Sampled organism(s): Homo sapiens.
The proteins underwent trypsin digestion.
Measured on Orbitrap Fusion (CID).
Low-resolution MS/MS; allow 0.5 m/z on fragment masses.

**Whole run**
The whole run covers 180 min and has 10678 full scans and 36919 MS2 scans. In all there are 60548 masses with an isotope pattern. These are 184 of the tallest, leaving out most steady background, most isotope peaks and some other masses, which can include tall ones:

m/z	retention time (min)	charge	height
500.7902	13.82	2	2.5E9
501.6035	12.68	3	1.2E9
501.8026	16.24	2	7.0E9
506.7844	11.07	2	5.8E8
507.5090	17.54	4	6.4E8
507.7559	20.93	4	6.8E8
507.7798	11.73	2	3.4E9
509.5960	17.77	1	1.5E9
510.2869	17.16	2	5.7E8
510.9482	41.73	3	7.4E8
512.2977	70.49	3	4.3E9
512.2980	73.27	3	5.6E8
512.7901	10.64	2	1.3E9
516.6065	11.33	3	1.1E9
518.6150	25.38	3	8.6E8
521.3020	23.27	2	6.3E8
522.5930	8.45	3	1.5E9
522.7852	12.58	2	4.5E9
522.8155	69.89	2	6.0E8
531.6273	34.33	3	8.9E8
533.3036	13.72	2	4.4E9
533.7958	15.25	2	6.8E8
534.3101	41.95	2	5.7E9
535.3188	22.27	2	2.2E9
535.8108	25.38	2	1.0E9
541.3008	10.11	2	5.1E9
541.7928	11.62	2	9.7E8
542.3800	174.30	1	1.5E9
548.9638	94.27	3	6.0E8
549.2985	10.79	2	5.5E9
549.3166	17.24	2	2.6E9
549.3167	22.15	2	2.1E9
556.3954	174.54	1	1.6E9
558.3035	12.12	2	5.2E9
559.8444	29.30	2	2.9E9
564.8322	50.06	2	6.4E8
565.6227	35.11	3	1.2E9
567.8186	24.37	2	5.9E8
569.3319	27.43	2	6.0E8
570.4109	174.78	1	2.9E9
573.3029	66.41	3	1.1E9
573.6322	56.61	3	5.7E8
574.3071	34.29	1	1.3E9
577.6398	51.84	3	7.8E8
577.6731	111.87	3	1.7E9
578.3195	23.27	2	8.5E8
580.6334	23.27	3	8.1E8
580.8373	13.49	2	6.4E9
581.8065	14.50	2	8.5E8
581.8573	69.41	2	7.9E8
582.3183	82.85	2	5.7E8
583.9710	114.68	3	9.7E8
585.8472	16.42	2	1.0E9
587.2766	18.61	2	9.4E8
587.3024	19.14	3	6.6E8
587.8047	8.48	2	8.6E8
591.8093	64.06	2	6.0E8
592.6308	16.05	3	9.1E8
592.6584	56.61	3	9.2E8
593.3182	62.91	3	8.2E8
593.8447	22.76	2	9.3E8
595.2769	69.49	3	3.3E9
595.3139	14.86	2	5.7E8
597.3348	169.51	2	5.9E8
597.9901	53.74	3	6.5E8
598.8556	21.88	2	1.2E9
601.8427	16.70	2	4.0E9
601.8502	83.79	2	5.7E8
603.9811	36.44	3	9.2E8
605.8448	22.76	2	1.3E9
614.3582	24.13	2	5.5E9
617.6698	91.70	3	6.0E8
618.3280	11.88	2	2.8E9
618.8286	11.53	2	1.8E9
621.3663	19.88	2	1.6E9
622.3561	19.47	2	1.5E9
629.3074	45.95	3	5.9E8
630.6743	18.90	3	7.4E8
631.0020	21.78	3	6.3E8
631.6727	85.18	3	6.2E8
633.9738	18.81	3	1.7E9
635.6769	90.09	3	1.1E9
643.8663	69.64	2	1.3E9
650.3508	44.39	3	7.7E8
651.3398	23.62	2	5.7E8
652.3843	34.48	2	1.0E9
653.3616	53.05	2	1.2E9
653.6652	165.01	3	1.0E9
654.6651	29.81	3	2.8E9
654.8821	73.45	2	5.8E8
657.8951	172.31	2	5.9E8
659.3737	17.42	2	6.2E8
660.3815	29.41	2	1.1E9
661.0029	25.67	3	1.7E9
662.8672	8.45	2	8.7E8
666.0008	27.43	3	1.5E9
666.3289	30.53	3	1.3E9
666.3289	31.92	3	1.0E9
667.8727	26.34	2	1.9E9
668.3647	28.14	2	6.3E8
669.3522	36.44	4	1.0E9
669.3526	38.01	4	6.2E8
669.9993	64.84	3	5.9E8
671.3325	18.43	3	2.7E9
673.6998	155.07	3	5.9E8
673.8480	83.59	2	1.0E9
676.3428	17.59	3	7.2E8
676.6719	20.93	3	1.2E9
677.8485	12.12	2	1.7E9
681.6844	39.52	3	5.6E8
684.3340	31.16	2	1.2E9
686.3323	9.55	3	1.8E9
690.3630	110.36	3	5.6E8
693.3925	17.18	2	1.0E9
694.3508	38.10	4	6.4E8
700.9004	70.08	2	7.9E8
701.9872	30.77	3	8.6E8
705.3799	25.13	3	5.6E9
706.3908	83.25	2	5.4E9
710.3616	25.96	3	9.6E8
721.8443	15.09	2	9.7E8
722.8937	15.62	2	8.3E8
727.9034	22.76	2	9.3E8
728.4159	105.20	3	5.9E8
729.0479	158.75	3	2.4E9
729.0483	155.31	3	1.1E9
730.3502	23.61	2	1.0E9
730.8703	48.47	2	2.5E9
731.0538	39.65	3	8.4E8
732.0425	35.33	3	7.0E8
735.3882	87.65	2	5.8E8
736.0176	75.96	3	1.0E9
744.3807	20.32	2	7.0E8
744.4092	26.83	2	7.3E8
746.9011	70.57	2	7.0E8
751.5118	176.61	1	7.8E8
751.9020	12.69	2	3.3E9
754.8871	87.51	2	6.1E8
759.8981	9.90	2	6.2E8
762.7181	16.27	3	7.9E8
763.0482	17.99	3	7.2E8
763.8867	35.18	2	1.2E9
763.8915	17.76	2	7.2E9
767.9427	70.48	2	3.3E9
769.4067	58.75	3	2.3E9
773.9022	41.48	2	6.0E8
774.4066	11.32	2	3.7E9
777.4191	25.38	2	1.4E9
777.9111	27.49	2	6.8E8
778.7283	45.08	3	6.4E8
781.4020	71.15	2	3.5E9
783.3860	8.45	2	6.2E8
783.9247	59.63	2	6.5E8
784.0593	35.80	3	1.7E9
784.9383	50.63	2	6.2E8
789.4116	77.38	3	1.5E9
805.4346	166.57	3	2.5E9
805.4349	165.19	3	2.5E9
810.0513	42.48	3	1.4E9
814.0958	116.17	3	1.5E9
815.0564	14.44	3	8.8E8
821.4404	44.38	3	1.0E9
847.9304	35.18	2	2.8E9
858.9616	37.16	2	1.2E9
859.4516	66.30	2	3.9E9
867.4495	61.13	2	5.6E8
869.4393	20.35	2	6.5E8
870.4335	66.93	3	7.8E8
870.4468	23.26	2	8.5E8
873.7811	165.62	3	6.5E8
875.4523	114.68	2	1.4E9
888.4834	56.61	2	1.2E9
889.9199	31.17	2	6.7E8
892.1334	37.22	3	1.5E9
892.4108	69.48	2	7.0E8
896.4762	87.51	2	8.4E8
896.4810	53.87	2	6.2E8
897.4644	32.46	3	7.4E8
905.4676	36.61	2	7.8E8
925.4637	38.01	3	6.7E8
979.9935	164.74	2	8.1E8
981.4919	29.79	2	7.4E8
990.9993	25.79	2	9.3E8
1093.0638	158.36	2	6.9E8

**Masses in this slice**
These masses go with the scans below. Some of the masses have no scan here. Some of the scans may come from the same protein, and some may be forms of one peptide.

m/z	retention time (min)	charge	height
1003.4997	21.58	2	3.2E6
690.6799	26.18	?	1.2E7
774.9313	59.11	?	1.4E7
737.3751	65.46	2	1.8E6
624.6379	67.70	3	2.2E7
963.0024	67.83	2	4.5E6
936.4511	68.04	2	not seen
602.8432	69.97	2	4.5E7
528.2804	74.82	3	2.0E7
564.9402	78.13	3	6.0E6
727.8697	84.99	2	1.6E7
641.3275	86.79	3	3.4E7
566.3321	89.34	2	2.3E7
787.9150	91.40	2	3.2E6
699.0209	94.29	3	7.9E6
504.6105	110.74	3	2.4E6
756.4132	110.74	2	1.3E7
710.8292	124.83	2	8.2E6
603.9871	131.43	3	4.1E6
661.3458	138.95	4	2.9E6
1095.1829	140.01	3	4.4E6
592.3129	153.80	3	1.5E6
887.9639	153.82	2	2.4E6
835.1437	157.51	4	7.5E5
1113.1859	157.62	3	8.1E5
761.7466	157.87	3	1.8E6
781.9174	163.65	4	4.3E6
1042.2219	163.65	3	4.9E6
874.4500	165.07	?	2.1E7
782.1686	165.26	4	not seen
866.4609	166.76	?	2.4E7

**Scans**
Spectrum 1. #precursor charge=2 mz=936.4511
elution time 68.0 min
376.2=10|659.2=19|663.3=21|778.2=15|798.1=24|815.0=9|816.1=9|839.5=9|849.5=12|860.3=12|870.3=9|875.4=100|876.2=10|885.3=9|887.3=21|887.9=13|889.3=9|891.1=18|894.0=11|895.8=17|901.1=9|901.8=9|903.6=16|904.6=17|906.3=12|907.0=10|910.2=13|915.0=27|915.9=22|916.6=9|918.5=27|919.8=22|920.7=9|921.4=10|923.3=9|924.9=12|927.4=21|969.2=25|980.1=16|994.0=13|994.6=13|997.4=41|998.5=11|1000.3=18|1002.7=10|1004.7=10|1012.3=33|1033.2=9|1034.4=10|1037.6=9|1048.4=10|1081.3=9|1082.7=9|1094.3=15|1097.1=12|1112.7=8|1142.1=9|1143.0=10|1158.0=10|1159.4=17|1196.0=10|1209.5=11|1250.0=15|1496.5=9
Annotated peaks: 376.2 is y1, 663.3 is y4, 778.2 is y5, 875.4 is y6, 1012.3 is y7, 1159.4 is y8, 659.2 is y10++, 860.3 is b7, 997.4 is b8, 1094.3 is b9, 1209.5 is b10, 1496.5 is b13, 927.4 is parent-H2O++, 876.2 is y6 isotope, 998.5 is b8 isotope
Proposed peptide: YIYDSAFHPDTGEK(+229.16)
Confidence in the match: 0.99
Not ruled out: none found
From: Sideroflexin-1 (SFXN1, Q9H9B4)

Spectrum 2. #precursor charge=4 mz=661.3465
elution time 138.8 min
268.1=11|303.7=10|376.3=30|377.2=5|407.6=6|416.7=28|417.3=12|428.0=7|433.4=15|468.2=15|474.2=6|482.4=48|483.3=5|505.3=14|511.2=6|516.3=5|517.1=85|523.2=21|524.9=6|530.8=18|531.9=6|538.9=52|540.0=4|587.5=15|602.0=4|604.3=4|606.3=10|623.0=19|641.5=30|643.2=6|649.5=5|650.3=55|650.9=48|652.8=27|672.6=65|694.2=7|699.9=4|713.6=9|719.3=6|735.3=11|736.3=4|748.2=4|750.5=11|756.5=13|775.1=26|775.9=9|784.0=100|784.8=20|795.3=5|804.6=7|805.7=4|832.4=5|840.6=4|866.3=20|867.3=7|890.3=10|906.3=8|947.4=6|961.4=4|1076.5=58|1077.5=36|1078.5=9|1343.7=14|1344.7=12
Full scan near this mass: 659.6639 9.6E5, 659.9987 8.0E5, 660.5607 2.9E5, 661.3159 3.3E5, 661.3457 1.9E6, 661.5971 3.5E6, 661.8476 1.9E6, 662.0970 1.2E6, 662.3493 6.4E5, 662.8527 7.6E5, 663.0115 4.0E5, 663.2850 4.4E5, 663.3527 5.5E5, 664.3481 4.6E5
Annotated peaks: 376.3 is y1, 505.3 is y2, 606.3 is y3, 303.7 is y3++, 735.3 is y4, 832.4 is y5, 416.7 is y5++, 947.4 is y6, 474.2 is y6++, 524.9 is y7++, 650.3 is y10++, 699.9 is y11++, 784.0 is y13++, 840.6 is y14++, 604.3 is b4, 719.3 is b5, 866.3 is b6, 482.4 is b7++, 1076.5 is b8, 538.9 is b8++, 587.5 is b9++, 623.0 is b10++, 1343.7 is b11, 672.6 is b11++, 641.5 is y10-H2O++, 775.1 is y13-H2O++, 377.2 is y1 isotope, 736.3 is y4 isotope, 867.3 is b6 isotope, 1077.5 is b8 isotope, 1344.7 is b11 isotope
Proposed peptide: (+229.16)-ESGTDFPIPAVPPGTDPETEK(+229.16)
Confidence in the match: 0.99
Not ruled out: none found
From: Septin-4 (SEPTIN4, O43236)

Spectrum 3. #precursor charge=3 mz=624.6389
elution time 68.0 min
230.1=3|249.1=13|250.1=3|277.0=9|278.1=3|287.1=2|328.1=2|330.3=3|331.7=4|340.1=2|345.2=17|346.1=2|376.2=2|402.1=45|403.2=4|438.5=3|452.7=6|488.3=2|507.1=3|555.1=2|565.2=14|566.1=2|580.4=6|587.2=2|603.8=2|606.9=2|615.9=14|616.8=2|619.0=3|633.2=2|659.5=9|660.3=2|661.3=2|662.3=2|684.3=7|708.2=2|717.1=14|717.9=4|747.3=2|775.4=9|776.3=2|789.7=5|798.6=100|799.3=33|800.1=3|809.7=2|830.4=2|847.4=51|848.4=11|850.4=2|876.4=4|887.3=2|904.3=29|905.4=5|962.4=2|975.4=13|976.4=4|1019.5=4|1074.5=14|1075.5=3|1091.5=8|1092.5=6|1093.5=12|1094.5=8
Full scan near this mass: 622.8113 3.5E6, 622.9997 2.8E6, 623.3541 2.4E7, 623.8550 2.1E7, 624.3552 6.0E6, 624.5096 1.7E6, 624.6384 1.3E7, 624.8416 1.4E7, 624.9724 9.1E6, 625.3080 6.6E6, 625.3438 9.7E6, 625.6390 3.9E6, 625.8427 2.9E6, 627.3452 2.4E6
Annotated peaks: 376.2 is y1, 438.5 is y6++, 507.1 is y7++, 580.4 is y8++, 615.9 is y9++, 659.5 is y10++, 717.1 is y11++, 798.6 is y12++, 277.0 is b2, 684.3 is b12++, 488.3 is y2-NH3, 249.1 is a2
Proposed peptide: YIYDSAFHPDTGEK(+229.16)
Confidence in the match: 0.99
Not ruled out: none found
From: Sideroflexin-1 (SFXN1, Q9H9B4)

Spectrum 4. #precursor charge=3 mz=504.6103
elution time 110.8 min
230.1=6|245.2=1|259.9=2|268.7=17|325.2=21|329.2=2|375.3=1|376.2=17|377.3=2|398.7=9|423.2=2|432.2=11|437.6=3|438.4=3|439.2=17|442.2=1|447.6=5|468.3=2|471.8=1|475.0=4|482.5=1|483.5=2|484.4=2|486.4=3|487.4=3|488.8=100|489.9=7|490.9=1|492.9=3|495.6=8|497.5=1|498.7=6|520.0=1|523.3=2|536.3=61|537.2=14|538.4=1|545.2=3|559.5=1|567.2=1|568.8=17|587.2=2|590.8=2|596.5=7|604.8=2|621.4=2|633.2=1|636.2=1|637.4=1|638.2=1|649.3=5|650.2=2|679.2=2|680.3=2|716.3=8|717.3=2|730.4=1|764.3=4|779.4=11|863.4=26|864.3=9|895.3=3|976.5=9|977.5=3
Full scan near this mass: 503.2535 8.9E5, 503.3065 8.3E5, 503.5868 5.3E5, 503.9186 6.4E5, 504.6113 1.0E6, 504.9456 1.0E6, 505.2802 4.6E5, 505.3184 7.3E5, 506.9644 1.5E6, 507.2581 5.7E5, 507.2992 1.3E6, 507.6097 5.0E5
Annotated peaks: 376.2 is y1, 536.3 is y2, 268.7 is y2++, 649.3 is y3, 325.2 is y3++, 398.7 is y4++, 716.3 is b4, 863.4 is b5, 432.2 is b5++, 976.5 is b6, 488.8 is b6++, 779.4 is y4-NH3, 498.7 is parent-H2O+++, 377.3 is y1 isotope, 537.2 is y2 isotope, 650.2 is y3 isotope, 717.3 is b4 isotope, 864.3 is b5 isotope, 977.5 is b6 isotope
Proposed peptide: (+229.16)-EDIEFIC(+57.02)K(+229.16)
Confidence in the match: 0.90
Not ruled out: (+229.16)-EMM(+15.99)LLLPTYR 0.10
More than one sequence is compatible with the scan.
From: T-complex protein 1 subunit delta (CCT4, P50991)

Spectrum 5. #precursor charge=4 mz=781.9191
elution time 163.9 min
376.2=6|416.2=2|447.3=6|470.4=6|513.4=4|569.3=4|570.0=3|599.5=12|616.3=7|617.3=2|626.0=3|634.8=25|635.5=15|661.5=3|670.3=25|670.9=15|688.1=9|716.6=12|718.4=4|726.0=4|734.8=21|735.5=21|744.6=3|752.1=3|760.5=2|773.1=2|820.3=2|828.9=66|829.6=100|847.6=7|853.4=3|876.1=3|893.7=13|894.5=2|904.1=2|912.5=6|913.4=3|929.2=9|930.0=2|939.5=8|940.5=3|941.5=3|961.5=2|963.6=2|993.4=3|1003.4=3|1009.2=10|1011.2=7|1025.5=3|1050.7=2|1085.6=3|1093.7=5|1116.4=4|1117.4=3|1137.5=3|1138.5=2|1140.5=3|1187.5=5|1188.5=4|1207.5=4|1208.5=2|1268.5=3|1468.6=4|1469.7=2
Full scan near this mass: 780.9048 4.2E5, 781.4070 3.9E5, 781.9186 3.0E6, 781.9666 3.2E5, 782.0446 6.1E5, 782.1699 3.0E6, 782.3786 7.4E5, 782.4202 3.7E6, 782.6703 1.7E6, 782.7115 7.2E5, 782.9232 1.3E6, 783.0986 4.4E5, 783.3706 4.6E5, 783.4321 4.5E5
Annotated peaks: 416.2 is y3, 939.5 is y8, 688.1 is y12++, 716.6 is y13++, 752.1 is y14++, 828.9 is y16++, 893.7 is y17++, 929.2 is y18++, 1050.7 is y21++, 616.3 is b3, 912.5 is b6, 1025.5 is b7, 1140.5 is b8, 1268.5 is b10, 634.8 is b10++, 670.3 is b11++, 734.8 is b12++, 847.6 is b15++, 876.1 is b16++, 1093.7 is b20++, 599.5 is b9++ or b3-NH3, 617.3 is b3 isotope, 913.4 is b6 isotope, 940.5 is y8 isotope
Proposed peptide: (+229.16)-EQEPAQLN(+0.98)GAAEPGAGPPQLPEALLLQR
Confidence in the match: 0.90
Not ruled out: none found
From: Alpha-1-syntrophin (SNTA1, Q13424)

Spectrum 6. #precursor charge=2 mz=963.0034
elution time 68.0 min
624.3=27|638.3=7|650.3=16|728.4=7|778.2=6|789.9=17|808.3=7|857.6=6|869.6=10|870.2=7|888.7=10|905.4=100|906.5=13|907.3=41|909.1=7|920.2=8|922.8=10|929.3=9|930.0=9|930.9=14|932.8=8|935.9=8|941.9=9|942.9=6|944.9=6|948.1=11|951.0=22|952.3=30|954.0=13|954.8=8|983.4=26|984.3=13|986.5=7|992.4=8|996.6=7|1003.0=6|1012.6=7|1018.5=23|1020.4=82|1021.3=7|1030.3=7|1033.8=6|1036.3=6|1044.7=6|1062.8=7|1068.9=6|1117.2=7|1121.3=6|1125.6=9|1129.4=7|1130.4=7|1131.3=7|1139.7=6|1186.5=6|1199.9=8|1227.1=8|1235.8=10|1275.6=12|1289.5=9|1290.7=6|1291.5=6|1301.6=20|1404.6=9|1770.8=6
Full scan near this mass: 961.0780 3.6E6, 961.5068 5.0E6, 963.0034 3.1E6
Annotated peaks: 624.3 is y6, 808.3 is y8, 905.4 is y9, 1018.5 is y10, 1275.6 is y12, 638.3 is y12++, 1404.6 is y13, 650.3 is b3, 778.2 is b4, 907.3 is b5, 1020.4 is b6, 1301.6 is b9, 992.4 is a6, 1186.5 is a8, 954.0 is parent-H2O++, 906.5 is y9 isotope, 1021.3 is b6 isotope
Proposed peptide: (+229.16)-YQEQELPPSPPSAPR
Confidence in the match: 0.99
Not ruled out: none found
From: Ras-related protein R-Ras (RRAS, P10301)

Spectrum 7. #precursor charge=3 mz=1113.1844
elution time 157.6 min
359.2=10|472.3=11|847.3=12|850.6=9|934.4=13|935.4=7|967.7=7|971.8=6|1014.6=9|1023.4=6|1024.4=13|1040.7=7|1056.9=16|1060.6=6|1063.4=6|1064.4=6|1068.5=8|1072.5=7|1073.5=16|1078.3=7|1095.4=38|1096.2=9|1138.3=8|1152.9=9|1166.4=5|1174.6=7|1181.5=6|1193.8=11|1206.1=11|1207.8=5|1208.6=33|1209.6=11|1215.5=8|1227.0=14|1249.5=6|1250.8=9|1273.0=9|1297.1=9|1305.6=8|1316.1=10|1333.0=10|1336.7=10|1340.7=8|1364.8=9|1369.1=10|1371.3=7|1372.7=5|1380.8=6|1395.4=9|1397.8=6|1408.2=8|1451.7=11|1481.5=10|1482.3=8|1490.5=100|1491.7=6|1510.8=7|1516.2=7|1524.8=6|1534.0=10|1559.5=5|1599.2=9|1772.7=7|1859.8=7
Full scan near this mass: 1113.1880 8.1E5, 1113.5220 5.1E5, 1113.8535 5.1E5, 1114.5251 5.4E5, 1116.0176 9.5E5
Annotated peaks: 847.3 is y7, 934.4 is y8, 1063.4 is y9, 1024.4 is b7, 1095.4 is b8, 1208.6 is b9, 1336.7 is b10, 1451.7 is b11, 850.6 is b13++, 1859.8 is b14, 1073.5 is b17++, 1138.3 is b18++, 1534.0 is b25++, 1064.4 is b17-H2O++, 1524.8 is b25-H2O++, 359.2 is y3 or b1, 472.3 is y4 or b2, 1490.5 is y26++ or b24++, 935.4 is y8 isotope, 1209.6 is b9 isotope
Proposed peptide: (+229.16)-EIPIQDVAIQDFTC(+57.02)DGNEESSC(+57.02)QLSPR
Confidence in the match: 0.90
Not ruled out: none found
From: Slit homolog 3 protein (SLIT3, O75094)

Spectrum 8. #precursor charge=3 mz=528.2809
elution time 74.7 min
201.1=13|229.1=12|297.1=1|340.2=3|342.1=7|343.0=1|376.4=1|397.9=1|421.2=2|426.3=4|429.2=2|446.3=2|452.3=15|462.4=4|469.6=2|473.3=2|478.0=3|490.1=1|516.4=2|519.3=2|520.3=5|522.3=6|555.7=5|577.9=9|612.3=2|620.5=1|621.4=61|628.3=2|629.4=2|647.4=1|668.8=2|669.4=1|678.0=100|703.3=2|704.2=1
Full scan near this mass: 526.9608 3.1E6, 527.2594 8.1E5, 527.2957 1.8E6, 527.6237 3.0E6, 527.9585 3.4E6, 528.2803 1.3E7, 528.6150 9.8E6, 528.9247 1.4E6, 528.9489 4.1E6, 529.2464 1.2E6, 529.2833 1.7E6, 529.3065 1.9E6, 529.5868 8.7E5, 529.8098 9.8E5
Annotated peaks: 340.2 is y3++, 426.3 is y5++, 469.6 is y6++, 520.3 is y7++, 577.9 is y8++, 621.4 is y9++, 678.0 is y10++, 452.3 is y10+++, 229.1 is b2, 342.1 is b3, 429.2 is b4, 612.3 is y9-H2O++, 201.1 is a2, 522.3 is parent-H2O+++
Proposed peptide: DIISDTSGDFRK(+229.16)
Confidence in the match: 0.99
Not ruled out: none found
From: Annexin A2 (ANXA2, P07355) (or a close relative)

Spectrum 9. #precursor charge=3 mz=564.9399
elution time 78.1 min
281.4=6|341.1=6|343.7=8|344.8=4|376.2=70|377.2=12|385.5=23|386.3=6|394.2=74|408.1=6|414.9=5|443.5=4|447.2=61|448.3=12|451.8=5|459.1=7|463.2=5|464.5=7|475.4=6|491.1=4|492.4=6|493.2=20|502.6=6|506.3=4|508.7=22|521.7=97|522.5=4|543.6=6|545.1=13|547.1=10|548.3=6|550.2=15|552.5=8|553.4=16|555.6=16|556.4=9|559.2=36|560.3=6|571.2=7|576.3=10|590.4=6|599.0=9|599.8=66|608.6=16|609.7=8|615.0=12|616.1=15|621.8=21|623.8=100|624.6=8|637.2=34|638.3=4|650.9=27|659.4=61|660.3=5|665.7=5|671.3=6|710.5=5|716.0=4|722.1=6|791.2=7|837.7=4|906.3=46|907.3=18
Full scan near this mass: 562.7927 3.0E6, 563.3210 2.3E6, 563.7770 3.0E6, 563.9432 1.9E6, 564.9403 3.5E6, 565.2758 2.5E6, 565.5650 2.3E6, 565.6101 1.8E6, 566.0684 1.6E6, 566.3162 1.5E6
Annotated peaks: 376.2 is y1, 447.2 is y2, 576.3 is y3, 394.2 is y5++, 451.8 is y6++, 508.7 is y7++, 791.2 is b6, 906.3 is b7, 623.8 is b10++, 659.4 is b11++, 408.1 is b3-H2O, 545.1 is b4-H2O, 493.2 is b8-H2O++, 550.2 is b9-H2O++, 377.2 is y1 isotope, 448.3 is y2 isotope, 907.3 is b7 isotope
Proposed peptide: DFYHDLDPNEAK(+229.16)
Confidence in the match: 0.99
Not ruled out: none found
From: Heat shock 70 kDa protein 12A (HSPA12A, O43301)

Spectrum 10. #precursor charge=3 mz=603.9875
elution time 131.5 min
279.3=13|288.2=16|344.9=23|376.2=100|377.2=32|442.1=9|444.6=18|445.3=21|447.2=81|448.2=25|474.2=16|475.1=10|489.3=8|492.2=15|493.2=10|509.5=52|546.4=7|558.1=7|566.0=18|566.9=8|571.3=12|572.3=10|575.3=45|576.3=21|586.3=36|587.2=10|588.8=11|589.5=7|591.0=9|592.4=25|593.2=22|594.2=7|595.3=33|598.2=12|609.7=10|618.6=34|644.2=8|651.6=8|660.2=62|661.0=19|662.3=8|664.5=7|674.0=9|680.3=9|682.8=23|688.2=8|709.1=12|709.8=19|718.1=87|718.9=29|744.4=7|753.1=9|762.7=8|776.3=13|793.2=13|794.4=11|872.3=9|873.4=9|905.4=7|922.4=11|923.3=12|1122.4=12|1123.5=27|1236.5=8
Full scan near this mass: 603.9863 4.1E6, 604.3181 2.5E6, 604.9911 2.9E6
Annotated peaks: 376.2 is y1, 447.2 is y2, 575.3 is y3, 688.2 is y4, 344.9 is y4++, 509.5 is y7++, 566.0 is y8++, 660.2 is y10++, 709.8 is y11++, 753.1 is y12++, 492.2 is b5, 680.3 is b7, 793.2 is b8, 922.4 is b9, 1122.4 is b11, 618.6 is b12++, 682.8 is b13++, 718.1 is b14++, 474.2 is b5-H2O, 598.2 is parent-H2O+++, 377.2 is y1 isotope, 448.2 is y2 isotope, 576.3 is y3 isotope
Proposed peptide: SSMSVTSLEAELQAK(+229.16)
Confidence in the match: 0.99
Not ruled out: none found
From: Sideroflexin-1 (SFXN1, Q9H9B4)

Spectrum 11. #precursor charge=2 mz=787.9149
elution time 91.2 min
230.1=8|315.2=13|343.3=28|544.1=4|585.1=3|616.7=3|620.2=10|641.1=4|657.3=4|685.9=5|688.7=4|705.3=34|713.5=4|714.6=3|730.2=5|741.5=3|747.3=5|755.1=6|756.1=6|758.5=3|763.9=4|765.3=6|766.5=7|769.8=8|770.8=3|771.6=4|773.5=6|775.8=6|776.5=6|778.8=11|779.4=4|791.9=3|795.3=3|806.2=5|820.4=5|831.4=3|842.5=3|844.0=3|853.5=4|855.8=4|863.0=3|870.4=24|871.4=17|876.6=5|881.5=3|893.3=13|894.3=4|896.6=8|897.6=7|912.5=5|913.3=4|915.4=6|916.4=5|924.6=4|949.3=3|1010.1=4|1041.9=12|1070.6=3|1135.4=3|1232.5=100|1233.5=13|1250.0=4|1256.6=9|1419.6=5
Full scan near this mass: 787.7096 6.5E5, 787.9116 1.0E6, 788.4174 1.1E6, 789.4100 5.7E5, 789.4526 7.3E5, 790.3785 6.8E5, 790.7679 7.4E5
Annotated peaks: 705.3 is y7, 820.4 is y8, 1232.5 is y12, 343.3 is b1, 870.4 is b6, 1070.6 is b8, 1256.6 is b10, 315.2 is a1, 778.8 is parent-H2O++, 871.4 is b6 isotope, 1233.5 is y12 isotope
Proposed peptide: (+229.16)-IPSVEDSLGEGSR
Confidence in the match: 0.99
Not ruled out: none found
From: 182 kDa tankyrase-1-binding protein (TNKS1BP1, Q9C0C2)

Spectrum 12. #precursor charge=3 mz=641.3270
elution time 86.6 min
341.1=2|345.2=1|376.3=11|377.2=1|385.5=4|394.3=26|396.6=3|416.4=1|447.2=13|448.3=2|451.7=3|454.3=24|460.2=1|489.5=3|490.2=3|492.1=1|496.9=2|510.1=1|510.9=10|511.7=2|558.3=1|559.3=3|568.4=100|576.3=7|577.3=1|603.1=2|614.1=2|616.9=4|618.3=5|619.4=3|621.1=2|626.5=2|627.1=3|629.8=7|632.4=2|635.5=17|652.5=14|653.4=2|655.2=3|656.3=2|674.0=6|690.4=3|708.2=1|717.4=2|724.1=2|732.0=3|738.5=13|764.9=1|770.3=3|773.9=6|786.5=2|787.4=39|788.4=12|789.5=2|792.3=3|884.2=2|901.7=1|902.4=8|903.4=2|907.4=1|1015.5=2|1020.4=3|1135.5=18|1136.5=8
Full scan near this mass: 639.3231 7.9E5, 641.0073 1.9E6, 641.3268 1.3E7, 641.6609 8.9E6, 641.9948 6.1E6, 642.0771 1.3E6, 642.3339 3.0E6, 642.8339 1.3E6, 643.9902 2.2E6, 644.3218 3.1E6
Compared with scan 9, the neutral mass is about 229.16 Da heavier. Shared peaks include scan 9's y1, y2, y3, y5++ and y6++. Moved by the same mass, divided by the ion's charge: scan 9's b6 to 1020.4, b7 to 1135.5, b10++ to 738.5, b11++ to 773.9.
Annotated peaks: 376.3 is y1, 447.2 is y2, 576.3 is y3, 690.4 is y4, 787.4 is y5, 394.3 is y5++, 902.4 is y6, 451.7 is y6++, 1015.5 is y7, 655.2 is b3, 792.3 is b4, 396.6 is b4++, 454.3 is b5++, 1020.4 is b6, 510.9 is b6++, 1135.5 is b7, 568.4 is b7++, 616.9 is b8++, 674.0 is b9++, 738.5 is b10++, 773.9 is b11++, 770.3 is y5-NH3, 635.5 is parent-H2O+++, 377.2 is y1 isotope, 448.3 is y2 isotope, 577.3 is y3 isotope, 788.4 is y5 isotope, 903.4 is y6 isotope, 1136.5 is b7 isotope
Proposed peptide: (+229.16)-DFYHDLDPNEAK(+229.16)
Confidence in the match: 0.99
Not ruled out: none found
From: Heat shock 70 kDa protein 12A (HSPA12A, O43301)

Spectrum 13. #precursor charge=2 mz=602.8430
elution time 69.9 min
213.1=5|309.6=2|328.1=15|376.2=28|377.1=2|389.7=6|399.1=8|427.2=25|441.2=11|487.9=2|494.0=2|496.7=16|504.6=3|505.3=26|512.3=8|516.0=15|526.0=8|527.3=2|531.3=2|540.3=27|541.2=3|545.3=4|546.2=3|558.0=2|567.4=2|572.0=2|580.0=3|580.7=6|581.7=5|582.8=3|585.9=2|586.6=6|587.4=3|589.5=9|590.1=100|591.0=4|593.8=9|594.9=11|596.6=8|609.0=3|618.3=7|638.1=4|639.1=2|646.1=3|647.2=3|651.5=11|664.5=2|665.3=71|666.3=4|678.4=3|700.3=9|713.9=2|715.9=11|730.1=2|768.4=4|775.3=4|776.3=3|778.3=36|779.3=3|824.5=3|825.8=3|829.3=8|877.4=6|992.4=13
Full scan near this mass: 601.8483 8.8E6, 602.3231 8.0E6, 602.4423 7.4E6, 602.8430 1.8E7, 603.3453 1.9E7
Annotated peaks: 376.2 is y1, 505.3 is y2, 665.3 is y3, 778.3 is y4, 389.7 is y4++, 877.4 is y5, 992.4 is y6, 496.7 is y6++, 213.1 is b2, 328.1 is b3, 427.2 is b4, 540.3 is b5, 700.3 is b6, 829.3 is b7, 399.1 is a4, 512.3 is a5, 593.8 is parent-H2O++, 377.1 is y1 isotope, 541.2 is b5 isotope, 666.3 is y3 isotope, 779.3 is y4 isotope
Proposed peptide: LVDVIC(+57.02)EK(+229.16)
Confidence in the match: 0.99
Not ruled out: none found
From: Ras-related protein Rab-3A (RAB3A, P20336) (or a close relative)

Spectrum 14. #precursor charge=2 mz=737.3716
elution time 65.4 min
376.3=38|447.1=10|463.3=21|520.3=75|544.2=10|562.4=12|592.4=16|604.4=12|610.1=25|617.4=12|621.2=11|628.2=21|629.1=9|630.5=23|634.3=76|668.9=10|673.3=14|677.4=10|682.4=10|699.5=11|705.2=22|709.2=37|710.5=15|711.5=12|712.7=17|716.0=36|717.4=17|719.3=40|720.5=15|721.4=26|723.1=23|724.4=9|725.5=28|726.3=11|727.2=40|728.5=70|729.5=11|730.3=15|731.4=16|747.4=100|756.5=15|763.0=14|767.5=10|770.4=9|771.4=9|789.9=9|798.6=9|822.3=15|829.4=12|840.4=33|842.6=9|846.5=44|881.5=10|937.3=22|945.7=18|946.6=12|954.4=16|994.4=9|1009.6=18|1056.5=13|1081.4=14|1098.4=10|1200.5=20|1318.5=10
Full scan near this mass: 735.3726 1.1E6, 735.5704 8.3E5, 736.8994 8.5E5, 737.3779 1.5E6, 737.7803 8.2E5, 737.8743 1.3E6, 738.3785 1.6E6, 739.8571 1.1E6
Annotated peaks: 376.3 is y1, 463.3 is y2, 520.3 is y3, 634.3 is y4, 747.4 is y5, 846.5 is y6, 1009.6 is y7, 628.2 is b5, 727.2 is b6, 840.4 is b7, 954.4 is b8, 1098.4 is b10, 447.1 is b4-H2O, 610.1 is b5-H2O, 709.2 is b6-H2O, 822.3 is b7-H2O, 937.3 is b8-NH3, 994.4 is b9-NH3, 1081.4 is b10-NH3, 728.5 is parent-H2O++, 629.1 is b5 isotope
Proposed peptide: EGDYYVLNGSK(+229.16)
Confidence in the match: 0.99
Not ruled out: none found
From: Short/branched chain specific acyl-CoA dehydrogenase, mitochondrial (ACADSB, P45954)

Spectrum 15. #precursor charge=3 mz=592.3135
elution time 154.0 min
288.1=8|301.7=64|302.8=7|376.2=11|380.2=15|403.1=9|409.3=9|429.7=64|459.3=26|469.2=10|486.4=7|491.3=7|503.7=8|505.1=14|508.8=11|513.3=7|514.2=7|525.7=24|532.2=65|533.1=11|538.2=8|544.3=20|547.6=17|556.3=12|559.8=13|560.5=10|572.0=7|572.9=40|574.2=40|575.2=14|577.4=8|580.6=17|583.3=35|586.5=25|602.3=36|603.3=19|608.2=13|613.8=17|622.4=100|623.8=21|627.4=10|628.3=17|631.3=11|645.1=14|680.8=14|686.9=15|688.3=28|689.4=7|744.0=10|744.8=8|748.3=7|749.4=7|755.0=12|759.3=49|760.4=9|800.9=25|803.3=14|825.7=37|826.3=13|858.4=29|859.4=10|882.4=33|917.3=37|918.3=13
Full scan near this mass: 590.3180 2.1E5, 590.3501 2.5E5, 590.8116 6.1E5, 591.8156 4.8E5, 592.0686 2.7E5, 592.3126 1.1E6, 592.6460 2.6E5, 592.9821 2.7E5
Annotated peaks: 288.1 is y2, 403.1 is y3, 532.2 is y4, 631.3 is y5, 688.3 is y6, 803.3 is y7, 917.3 is y8, 459.3 is y8++, 508.8 is y9++, 574.2 is y10++, 513.3 is b3, 628.3 is b4, 759.3 is b5, 858.4 is b6, 544.3 is b8++, 572.9 is b9++, 622.4 is b10++, 686.9 is b11++, 800.9 is b13++, 514.2 is y4-H2O, 586.5 is parent-H2O+++, 533.1 is y4 isotope, 689.4 is y6 isotope, 760.4 is b5 isotope, 859.4 is b6 isotope, 918.3 is y8 isotope
Proposed peptide: (+229.16)-ALVDMVNDGVEDLR
Confidence in the match: 0.99
Not ruled out: none found
From: Glutathione S-transferase P (GSTP1, P09211)

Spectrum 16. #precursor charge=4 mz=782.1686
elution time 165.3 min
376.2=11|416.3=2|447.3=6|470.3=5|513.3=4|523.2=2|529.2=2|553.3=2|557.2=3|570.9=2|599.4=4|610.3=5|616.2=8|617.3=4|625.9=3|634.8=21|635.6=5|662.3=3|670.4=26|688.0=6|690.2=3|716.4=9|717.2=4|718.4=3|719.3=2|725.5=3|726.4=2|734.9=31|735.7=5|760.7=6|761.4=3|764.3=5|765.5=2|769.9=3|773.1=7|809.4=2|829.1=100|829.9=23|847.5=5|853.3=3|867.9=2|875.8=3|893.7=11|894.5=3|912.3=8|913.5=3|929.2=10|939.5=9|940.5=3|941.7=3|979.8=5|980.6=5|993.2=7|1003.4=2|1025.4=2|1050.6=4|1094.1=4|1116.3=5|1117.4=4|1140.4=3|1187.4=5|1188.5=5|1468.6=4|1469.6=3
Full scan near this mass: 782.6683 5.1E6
Annotated peaks: 416.3 is y3, 529.2 is y4, 939.5 is y8, 716.4 is y13++, 829.1 is y16++, 893.7 is y17++, 929.2 is y18++, 1050.6 is y21++, 616.2 is b3, 912.3 is b6, 1025.4 is b7, 1140.4 is b8, 634.8 is b10++, 670.4 is b11++, 1468.6 is b12, 734.9 is b12++, 847.5 is b15++, 875.8 is b16++, 617.3 is b3 isotope, 913.5 is b6 isotope, 940.5 is y8 isotope, 1469.6 is b12 isotope
Proposed peptide: (+229.16)-EQEPAQLN(+0.98)GAAEPGAGPPQLPEALLLQR selected as M+1
Confidence in the match: 0.90
Not ruled out: none found
From: Alpha-1-syntrophin (SNTA1, Q13424)

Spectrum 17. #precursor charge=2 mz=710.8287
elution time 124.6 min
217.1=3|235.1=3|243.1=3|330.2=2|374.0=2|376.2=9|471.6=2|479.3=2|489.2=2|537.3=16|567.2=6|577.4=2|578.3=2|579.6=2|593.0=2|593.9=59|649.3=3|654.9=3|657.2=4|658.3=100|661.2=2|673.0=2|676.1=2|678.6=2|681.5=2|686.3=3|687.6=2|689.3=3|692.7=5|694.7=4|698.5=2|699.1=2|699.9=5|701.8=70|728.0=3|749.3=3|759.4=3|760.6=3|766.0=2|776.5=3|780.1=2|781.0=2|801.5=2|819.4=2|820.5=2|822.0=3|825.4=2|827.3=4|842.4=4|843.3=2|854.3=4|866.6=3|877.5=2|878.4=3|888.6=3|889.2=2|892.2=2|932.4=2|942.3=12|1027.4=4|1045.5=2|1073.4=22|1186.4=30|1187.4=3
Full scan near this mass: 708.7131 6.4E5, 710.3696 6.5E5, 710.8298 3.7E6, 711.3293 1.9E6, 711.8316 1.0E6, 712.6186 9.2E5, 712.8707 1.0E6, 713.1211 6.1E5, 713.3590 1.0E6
Annotated peaks: 235.1 is y2, 854.3 is y7, 567.2 is b3, 827.3 is b5, 942.3 is b6, 1073.4 is b7, 1186.4 is b8, 217.1 is y2-H2O, 701.8 is parent-H2O++, 1187.4 is b8 isotope
Proposed peptide: (+229.16)-SYSPYDMLES
Confidence in the match: 0.99
Not ruled out: none found
From: Annexin A2 (ANXA2, P07355) (or a close relative)

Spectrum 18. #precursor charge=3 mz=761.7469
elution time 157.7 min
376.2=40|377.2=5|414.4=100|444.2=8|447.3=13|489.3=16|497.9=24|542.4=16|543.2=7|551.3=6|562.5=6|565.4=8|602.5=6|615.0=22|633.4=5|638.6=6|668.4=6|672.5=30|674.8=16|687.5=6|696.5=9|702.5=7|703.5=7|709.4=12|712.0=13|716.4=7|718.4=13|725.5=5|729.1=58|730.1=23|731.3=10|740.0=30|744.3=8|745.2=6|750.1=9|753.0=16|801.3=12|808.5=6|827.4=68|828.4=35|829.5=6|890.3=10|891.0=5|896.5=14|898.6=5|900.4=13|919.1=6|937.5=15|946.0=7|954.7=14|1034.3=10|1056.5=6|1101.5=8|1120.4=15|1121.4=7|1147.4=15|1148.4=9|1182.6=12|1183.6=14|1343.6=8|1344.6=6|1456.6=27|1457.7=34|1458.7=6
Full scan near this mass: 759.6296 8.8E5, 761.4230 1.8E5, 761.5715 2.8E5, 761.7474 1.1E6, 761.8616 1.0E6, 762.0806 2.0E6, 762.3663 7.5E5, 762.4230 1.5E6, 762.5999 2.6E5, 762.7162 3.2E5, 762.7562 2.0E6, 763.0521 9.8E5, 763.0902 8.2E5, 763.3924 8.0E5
Annotated peaks: 376.2 is y1, 447.3 is y2, 633.4 is y3, 827.4 is y5, 414.4 is y5++, 702.5 is b4, 801.3 is b5, 900.4 is b6, 565.4 is b8++, 615.0 is b9++, 1343.6 is b10, 672.5 is b10++, 1456.6 is b11, 729.1 is b11++, 919.1 is b14++, 954.7 is b15++, 896.5 is y14-H2O++, 377.2 is y1 isotope, 828.4 is y5 isotope, 1344.6 is b10 isotope
Proposed peptide: (+229.16)-EDEVVVNDVDLPPWAK(+229.16)
Confidence in the match: 0.99
Not ruled out: none found
From: Neurobeachin (NBEA, Q8NFP9)

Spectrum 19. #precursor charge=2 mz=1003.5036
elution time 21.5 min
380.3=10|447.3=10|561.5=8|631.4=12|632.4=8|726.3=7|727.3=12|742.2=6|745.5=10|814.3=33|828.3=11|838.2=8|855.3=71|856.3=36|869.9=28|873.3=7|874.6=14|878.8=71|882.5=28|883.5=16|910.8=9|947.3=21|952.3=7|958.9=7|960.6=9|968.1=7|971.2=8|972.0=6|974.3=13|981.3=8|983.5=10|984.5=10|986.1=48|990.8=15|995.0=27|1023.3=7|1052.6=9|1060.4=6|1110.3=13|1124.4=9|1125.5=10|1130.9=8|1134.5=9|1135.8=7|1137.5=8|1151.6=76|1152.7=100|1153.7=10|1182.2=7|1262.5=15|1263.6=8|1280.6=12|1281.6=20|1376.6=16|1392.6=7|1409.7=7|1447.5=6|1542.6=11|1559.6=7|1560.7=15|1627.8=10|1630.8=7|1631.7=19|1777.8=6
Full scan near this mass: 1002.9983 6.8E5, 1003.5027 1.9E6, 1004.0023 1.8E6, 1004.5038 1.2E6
Annotated peaks: 447.3 is y2, 631.4 is y4, 745.5 is y5, 882.5 is y6, 983.5 is y7, 1151.6 is y9, 1280.6 is y10, 1409.7 is y11, 814.3 is y13++, 878.8 is y14++, 380.3 is b3, 726.3 is b6, 855.3 is b7, 952.3 is b8, 1023.3 is b9, 1124.4 is b10, 1559.6 is b14, 1630.8 is b15, 1134.5 is y9-NH3, 1392.6 is y11-NH3, 838.2 is b7-NH3, 1542.6 is b14-NH3, 856.3 is b7 isotope, 883.5 is y6 isotope
Proposed peptide: IHEGC(+57.02)EEPATHNALAK(+229.16)
Confidence in the match: 0.99
Not ruled out: none found
From: Clathrin heavy chain 1 (CLTC, Q00610)

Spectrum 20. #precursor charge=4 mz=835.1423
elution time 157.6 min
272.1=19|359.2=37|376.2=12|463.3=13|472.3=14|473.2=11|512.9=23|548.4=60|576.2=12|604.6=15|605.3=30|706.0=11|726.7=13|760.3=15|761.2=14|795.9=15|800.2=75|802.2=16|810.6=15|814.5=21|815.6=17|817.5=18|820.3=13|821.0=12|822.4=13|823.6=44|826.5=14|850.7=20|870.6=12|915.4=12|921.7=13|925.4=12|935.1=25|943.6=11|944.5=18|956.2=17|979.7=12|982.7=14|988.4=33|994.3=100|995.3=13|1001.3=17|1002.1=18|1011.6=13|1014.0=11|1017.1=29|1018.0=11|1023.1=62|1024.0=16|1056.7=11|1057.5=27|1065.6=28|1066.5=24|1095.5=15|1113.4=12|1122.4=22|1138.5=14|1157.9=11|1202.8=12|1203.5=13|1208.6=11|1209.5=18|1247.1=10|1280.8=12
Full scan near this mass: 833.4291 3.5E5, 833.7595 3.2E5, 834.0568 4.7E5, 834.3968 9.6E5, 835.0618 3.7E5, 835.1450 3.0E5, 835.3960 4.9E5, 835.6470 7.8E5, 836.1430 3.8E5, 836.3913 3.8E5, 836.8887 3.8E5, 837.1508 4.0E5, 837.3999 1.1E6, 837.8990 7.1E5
Same neutral mass as scan 7, in a different charge state and at about the same time. Recurring here: that scan's b8, b9 and b13++.
Annotated peaks: 272.1 is y2, 760.3 is y6, 820.3 is y14++, 870.6 is y15++, 1001.3 is y17++, 1065.6 is y18++, 1122.4 is y19++, 1157.9 is y20++, 810.6 is b5, 925.4 is b6, 1095.5 is b8, 548.4 is b8++, 1208.6 is b9, 800.2 is b12++, 850.7 is b13++, 988.4 is b15++, 1202.8 is b19++, 1280.8 is b21-H2O++, 359.2 is y3 or b1, 472.3 is y4 or b2
Proposed peptide: (+229.16)-EIPIQDVAIQDFTC(+57.02)DGNEESSC(+57.02)QLSPR
Confidence in the match: 0.99
Not ruled out: none found
From: Slit homolog 3 protein (SLIT3, O75094)

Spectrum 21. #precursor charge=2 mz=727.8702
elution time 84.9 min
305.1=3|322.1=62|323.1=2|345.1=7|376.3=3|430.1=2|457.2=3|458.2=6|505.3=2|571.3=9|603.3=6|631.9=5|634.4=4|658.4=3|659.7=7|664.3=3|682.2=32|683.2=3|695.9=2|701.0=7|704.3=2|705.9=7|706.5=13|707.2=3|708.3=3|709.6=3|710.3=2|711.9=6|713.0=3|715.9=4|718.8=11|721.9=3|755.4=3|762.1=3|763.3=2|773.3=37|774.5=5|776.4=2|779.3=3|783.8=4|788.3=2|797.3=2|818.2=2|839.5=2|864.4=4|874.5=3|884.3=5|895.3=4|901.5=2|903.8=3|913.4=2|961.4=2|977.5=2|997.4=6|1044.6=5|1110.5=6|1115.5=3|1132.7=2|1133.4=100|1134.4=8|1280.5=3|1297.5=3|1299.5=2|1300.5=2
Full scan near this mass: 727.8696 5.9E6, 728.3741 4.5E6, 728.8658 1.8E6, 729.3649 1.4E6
Annotated peaks: 322.1 is y2, 682.2 is y6, 797.3 is y7, 884.3 is y8, 997.4 is y9, 1110.5 is y10, 345.1 is b1, 458.2 is b2, 571.3 is b3, 658.4 is b4, 773.3 is b5, 874.5 is b6, 961.4 is b7, 1133.4 is b9, 1280.5 is b10, 305.1 is y2-NH3, 779.3 is y7-H2O, 755.4 is b5-H2O, 1115.5 is b9-H2O, 718.8 is parent-H2O++, 683.2 is y6 isotope, 774.5 is b5 isotope, 1134.4 is b9 isotope
Proposed peptide: (+229.16)-DIISDTSGDFR
Confidence in the match: 0.99
Not ruled out: none found
From: Annexin A2 (ANXA2, P07355) (or a close relative)

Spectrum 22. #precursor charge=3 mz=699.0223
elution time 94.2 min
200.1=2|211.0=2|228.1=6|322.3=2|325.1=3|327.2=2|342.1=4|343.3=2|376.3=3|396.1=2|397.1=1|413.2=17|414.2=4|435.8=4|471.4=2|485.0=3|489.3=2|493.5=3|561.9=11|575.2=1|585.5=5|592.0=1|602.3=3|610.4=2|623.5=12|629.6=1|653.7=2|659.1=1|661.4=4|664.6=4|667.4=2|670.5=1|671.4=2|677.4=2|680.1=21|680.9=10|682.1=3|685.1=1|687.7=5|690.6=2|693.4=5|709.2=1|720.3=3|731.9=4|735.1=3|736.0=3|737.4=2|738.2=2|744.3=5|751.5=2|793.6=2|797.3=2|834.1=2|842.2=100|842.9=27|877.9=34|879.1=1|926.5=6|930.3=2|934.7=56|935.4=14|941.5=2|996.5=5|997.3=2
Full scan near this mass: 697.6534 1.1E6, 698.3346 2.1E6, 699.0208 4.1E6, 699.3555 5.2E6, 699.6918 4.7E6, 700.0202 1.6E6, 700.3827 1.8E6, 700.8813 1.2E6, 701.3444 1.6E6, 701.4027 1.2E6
Annotated peaks: 376.3 is y1, 435.8 is y5++, 680.1 is y9++, 842.2 is y12++, 561.9 is y12+++, 877.9 is y13++, 934.7 is y14++, 623.5 is y14+++, 228.1 is b2, 342.1 is b3, 413.2 is b4, 325.1 is b3-NH3, 396.1 is b4-NH3, 720.3 is b7-NH3, 414.2 is b4 isotope
Proposed peptide: NLNAPVQPFEDPEHMK(+229.16)
Confidence in the match: 0.99
Not ruled out: none found
From: Prolow-density lipoprotein receptor-related protein 1 (LRP1, Q07954)

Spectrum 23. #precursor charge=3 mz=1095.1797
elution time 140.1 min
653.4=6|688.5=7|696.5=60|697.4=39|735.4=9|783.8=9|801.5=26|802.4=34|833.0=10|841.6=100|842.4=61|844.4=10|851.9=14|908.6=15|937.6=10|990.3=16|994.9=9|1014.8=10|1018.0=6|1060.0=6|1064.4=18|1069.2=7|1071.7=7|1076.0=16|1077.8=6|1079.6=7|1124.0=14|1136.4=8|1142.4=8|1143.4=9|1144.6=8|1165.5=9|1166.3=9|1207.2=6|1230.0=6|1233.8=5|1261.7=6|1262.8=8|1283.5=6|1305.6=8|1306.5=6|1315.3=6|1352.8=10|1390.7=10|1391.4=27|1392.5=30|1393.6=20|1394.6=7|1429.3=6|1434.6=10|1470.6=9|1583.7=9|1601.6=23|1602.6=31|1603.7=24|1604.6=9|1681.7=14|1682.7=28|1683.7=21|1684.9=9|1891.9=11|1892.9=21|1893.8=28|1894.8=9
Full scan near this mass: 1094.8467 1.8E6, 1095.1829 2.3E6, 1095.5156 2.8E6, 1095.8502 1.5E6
Annotated peaks: 735.4 is y6, 1165.5 is y10, 1391.4 is y12, 696.5 is y12++, 1601.6 is y14, 801.5 is y14++, 908.6 is y16++, 990.3 is y17++, 1071.7 is y18++, 1136.4 is y19++, 1142.4 is b8, 1305.6 is b9, 653.4 is b9++, 1583.7 is b11, 1682.7 is b12, 1892.9 is b14, 1060.0 is b16++, 1434.6 is b23++, 1079.6 is b17-H2O++, 1306.5 is b9 isotope, 1392.5 is y12 isotope, 1683.7 is b12 isotope, 1893.8 is b14 isotope
Proposed peptide: (+229.16)-LLNQEEGEYYN(+0.98)VPIPEGDEEGNM(+15.99)ELR
Confidence in the match: 0.45
Not ruled out: (+229.16)-LLNQEEGEYYNVPIPEGDEEGNM(+15.99)ELR selected as M+1 0.20; (+229.16)-LLN(+0.98)QEEGEYYNVPIPEGDEEGNM(+15.99)ELR 0.10; (+229.16)-LLNQ(+0.98)EEGEYYNVPIPEGDEEGNM(+15.99)ELR 0.05
From: Protein kinase C alpha type (PRKCA, P17252)

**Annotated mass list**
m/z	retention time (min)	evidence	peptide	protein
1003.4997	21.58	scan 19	IHEGC(+57.02)EEPATHNALAK(+229.16)	CLTC
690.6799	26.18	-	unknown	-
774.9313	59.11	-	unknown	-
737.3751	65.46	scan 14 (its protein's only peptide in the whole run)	EGDYYVLNGSK(+229.16)	ACADSB (rests on one peptide)
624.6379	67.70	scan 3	YIYDSAFHPDTGEK(+229.16)	SFXN1
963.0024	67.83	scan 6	(+229.16)-YQEQELPPSPPSAPR	RRAS
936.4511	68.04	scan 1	YIYDSAFHPDTGEK(+229.16)	SFXN1
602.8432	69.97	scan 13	LVDVIC(+57.02)EK(+229.16)	RAB3A (or a close relative)
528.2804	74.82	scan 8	DIISDTSGDFRK(+229.16)	ANXA2 (or a close relative)
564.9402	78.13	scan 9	DFYHDLDPNEAK(+229.16)	HSPA12A
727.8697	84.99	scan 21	(+229.16)-DIISDTSGDFR	ANXA2 (or a close relative)
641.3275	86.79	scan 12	(+229.16)-DFYHDLDPNEAK(+229.16)	HSPA12A
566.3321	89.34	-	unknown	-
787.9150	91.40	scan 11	(+229.16)-IPSVEDSLGEGSR	TNKS1BP1
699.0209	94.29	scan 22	NLNAPVQPFEDPEHMK(+229.16)	LRP1
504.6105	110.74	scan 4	(+229.16)-EDIEFIC(+57.02)K(+229.16)	CCT4
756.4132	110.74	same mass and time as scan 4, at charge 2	(+229.16)-EDIEFIC(+57.02)K(+229.16)	CCT4
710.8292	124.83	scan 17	(+229.16)-SYSPYDMLES	ANXA2 (or a close relative)
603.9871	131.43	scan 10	SSMSVTSLEAELQAK(+229.16)	SFXN1
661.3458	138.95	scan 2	(+229.16)-ESGTDFPIPAVPPGTDPETEK(+229.16)	SEPTIN4
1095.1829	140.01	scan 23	(+229.16)-LLNQEEGEYYN(+0.98)VPIPEGDEEGNM(+15.99)ELR (modification uncertain)	PRKCA
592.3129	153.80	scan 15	(+229.16)-ALVDMVNDGVEDLR	GSTP1
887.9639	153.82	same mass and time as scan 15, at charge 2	(+229.16)-ALVDMVNDGVEDLR	GSTP1
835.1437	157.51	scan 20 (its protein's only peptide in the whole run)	(+229.16)-EIPIQDVAIQDFTC(+57.02)DGNEESSC(+57.02)QLSPR	SLIT3 (rests on one peptide)
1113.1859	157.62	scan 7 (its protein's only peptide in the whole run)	(+229.16)-EIPIQDVAIQDFTC(+57.02)DGNEESSC(+57.02)QLSPR	SLIT3 (rests on one peptide)
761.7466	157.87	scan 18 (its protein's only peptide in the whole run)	(+229.16)-EDEVVVNDVDLPPWAK(+229.16)	NBEA (rests on one peptide)
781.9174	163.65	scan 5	(+229.16)-EQEPAQLN(+0.98)GAAEPGAGPPQLPEALLLQR	SNTA1
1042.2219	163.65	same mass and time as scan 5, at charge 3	(+229.16)-EQEPAQLN(+0.98)GAAEPGAGPPQLPEALLLQR	SNTA1
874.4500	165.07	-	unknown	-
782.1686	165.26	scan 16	(+229.16)-EQEPAQLN(+0.98)GAAEPGAGPPQLPEALLLQR selected as M+1	SNTA1
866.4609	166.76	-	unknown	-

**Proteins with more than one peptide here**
- Scans 1, 3 and 10: 2 peptides of Sideroflexin-1 (SFXN1, Q9H9B4). These scans cover residues 73-86 and 291-305 of its 322 residues.
- Scans 8, 17 and 21: 3 peptides of Annexin A2 (ANXA2, P07355). These scans cover residues 158-169 and 234-243 of its 339 residues. Each could also come from a close relative.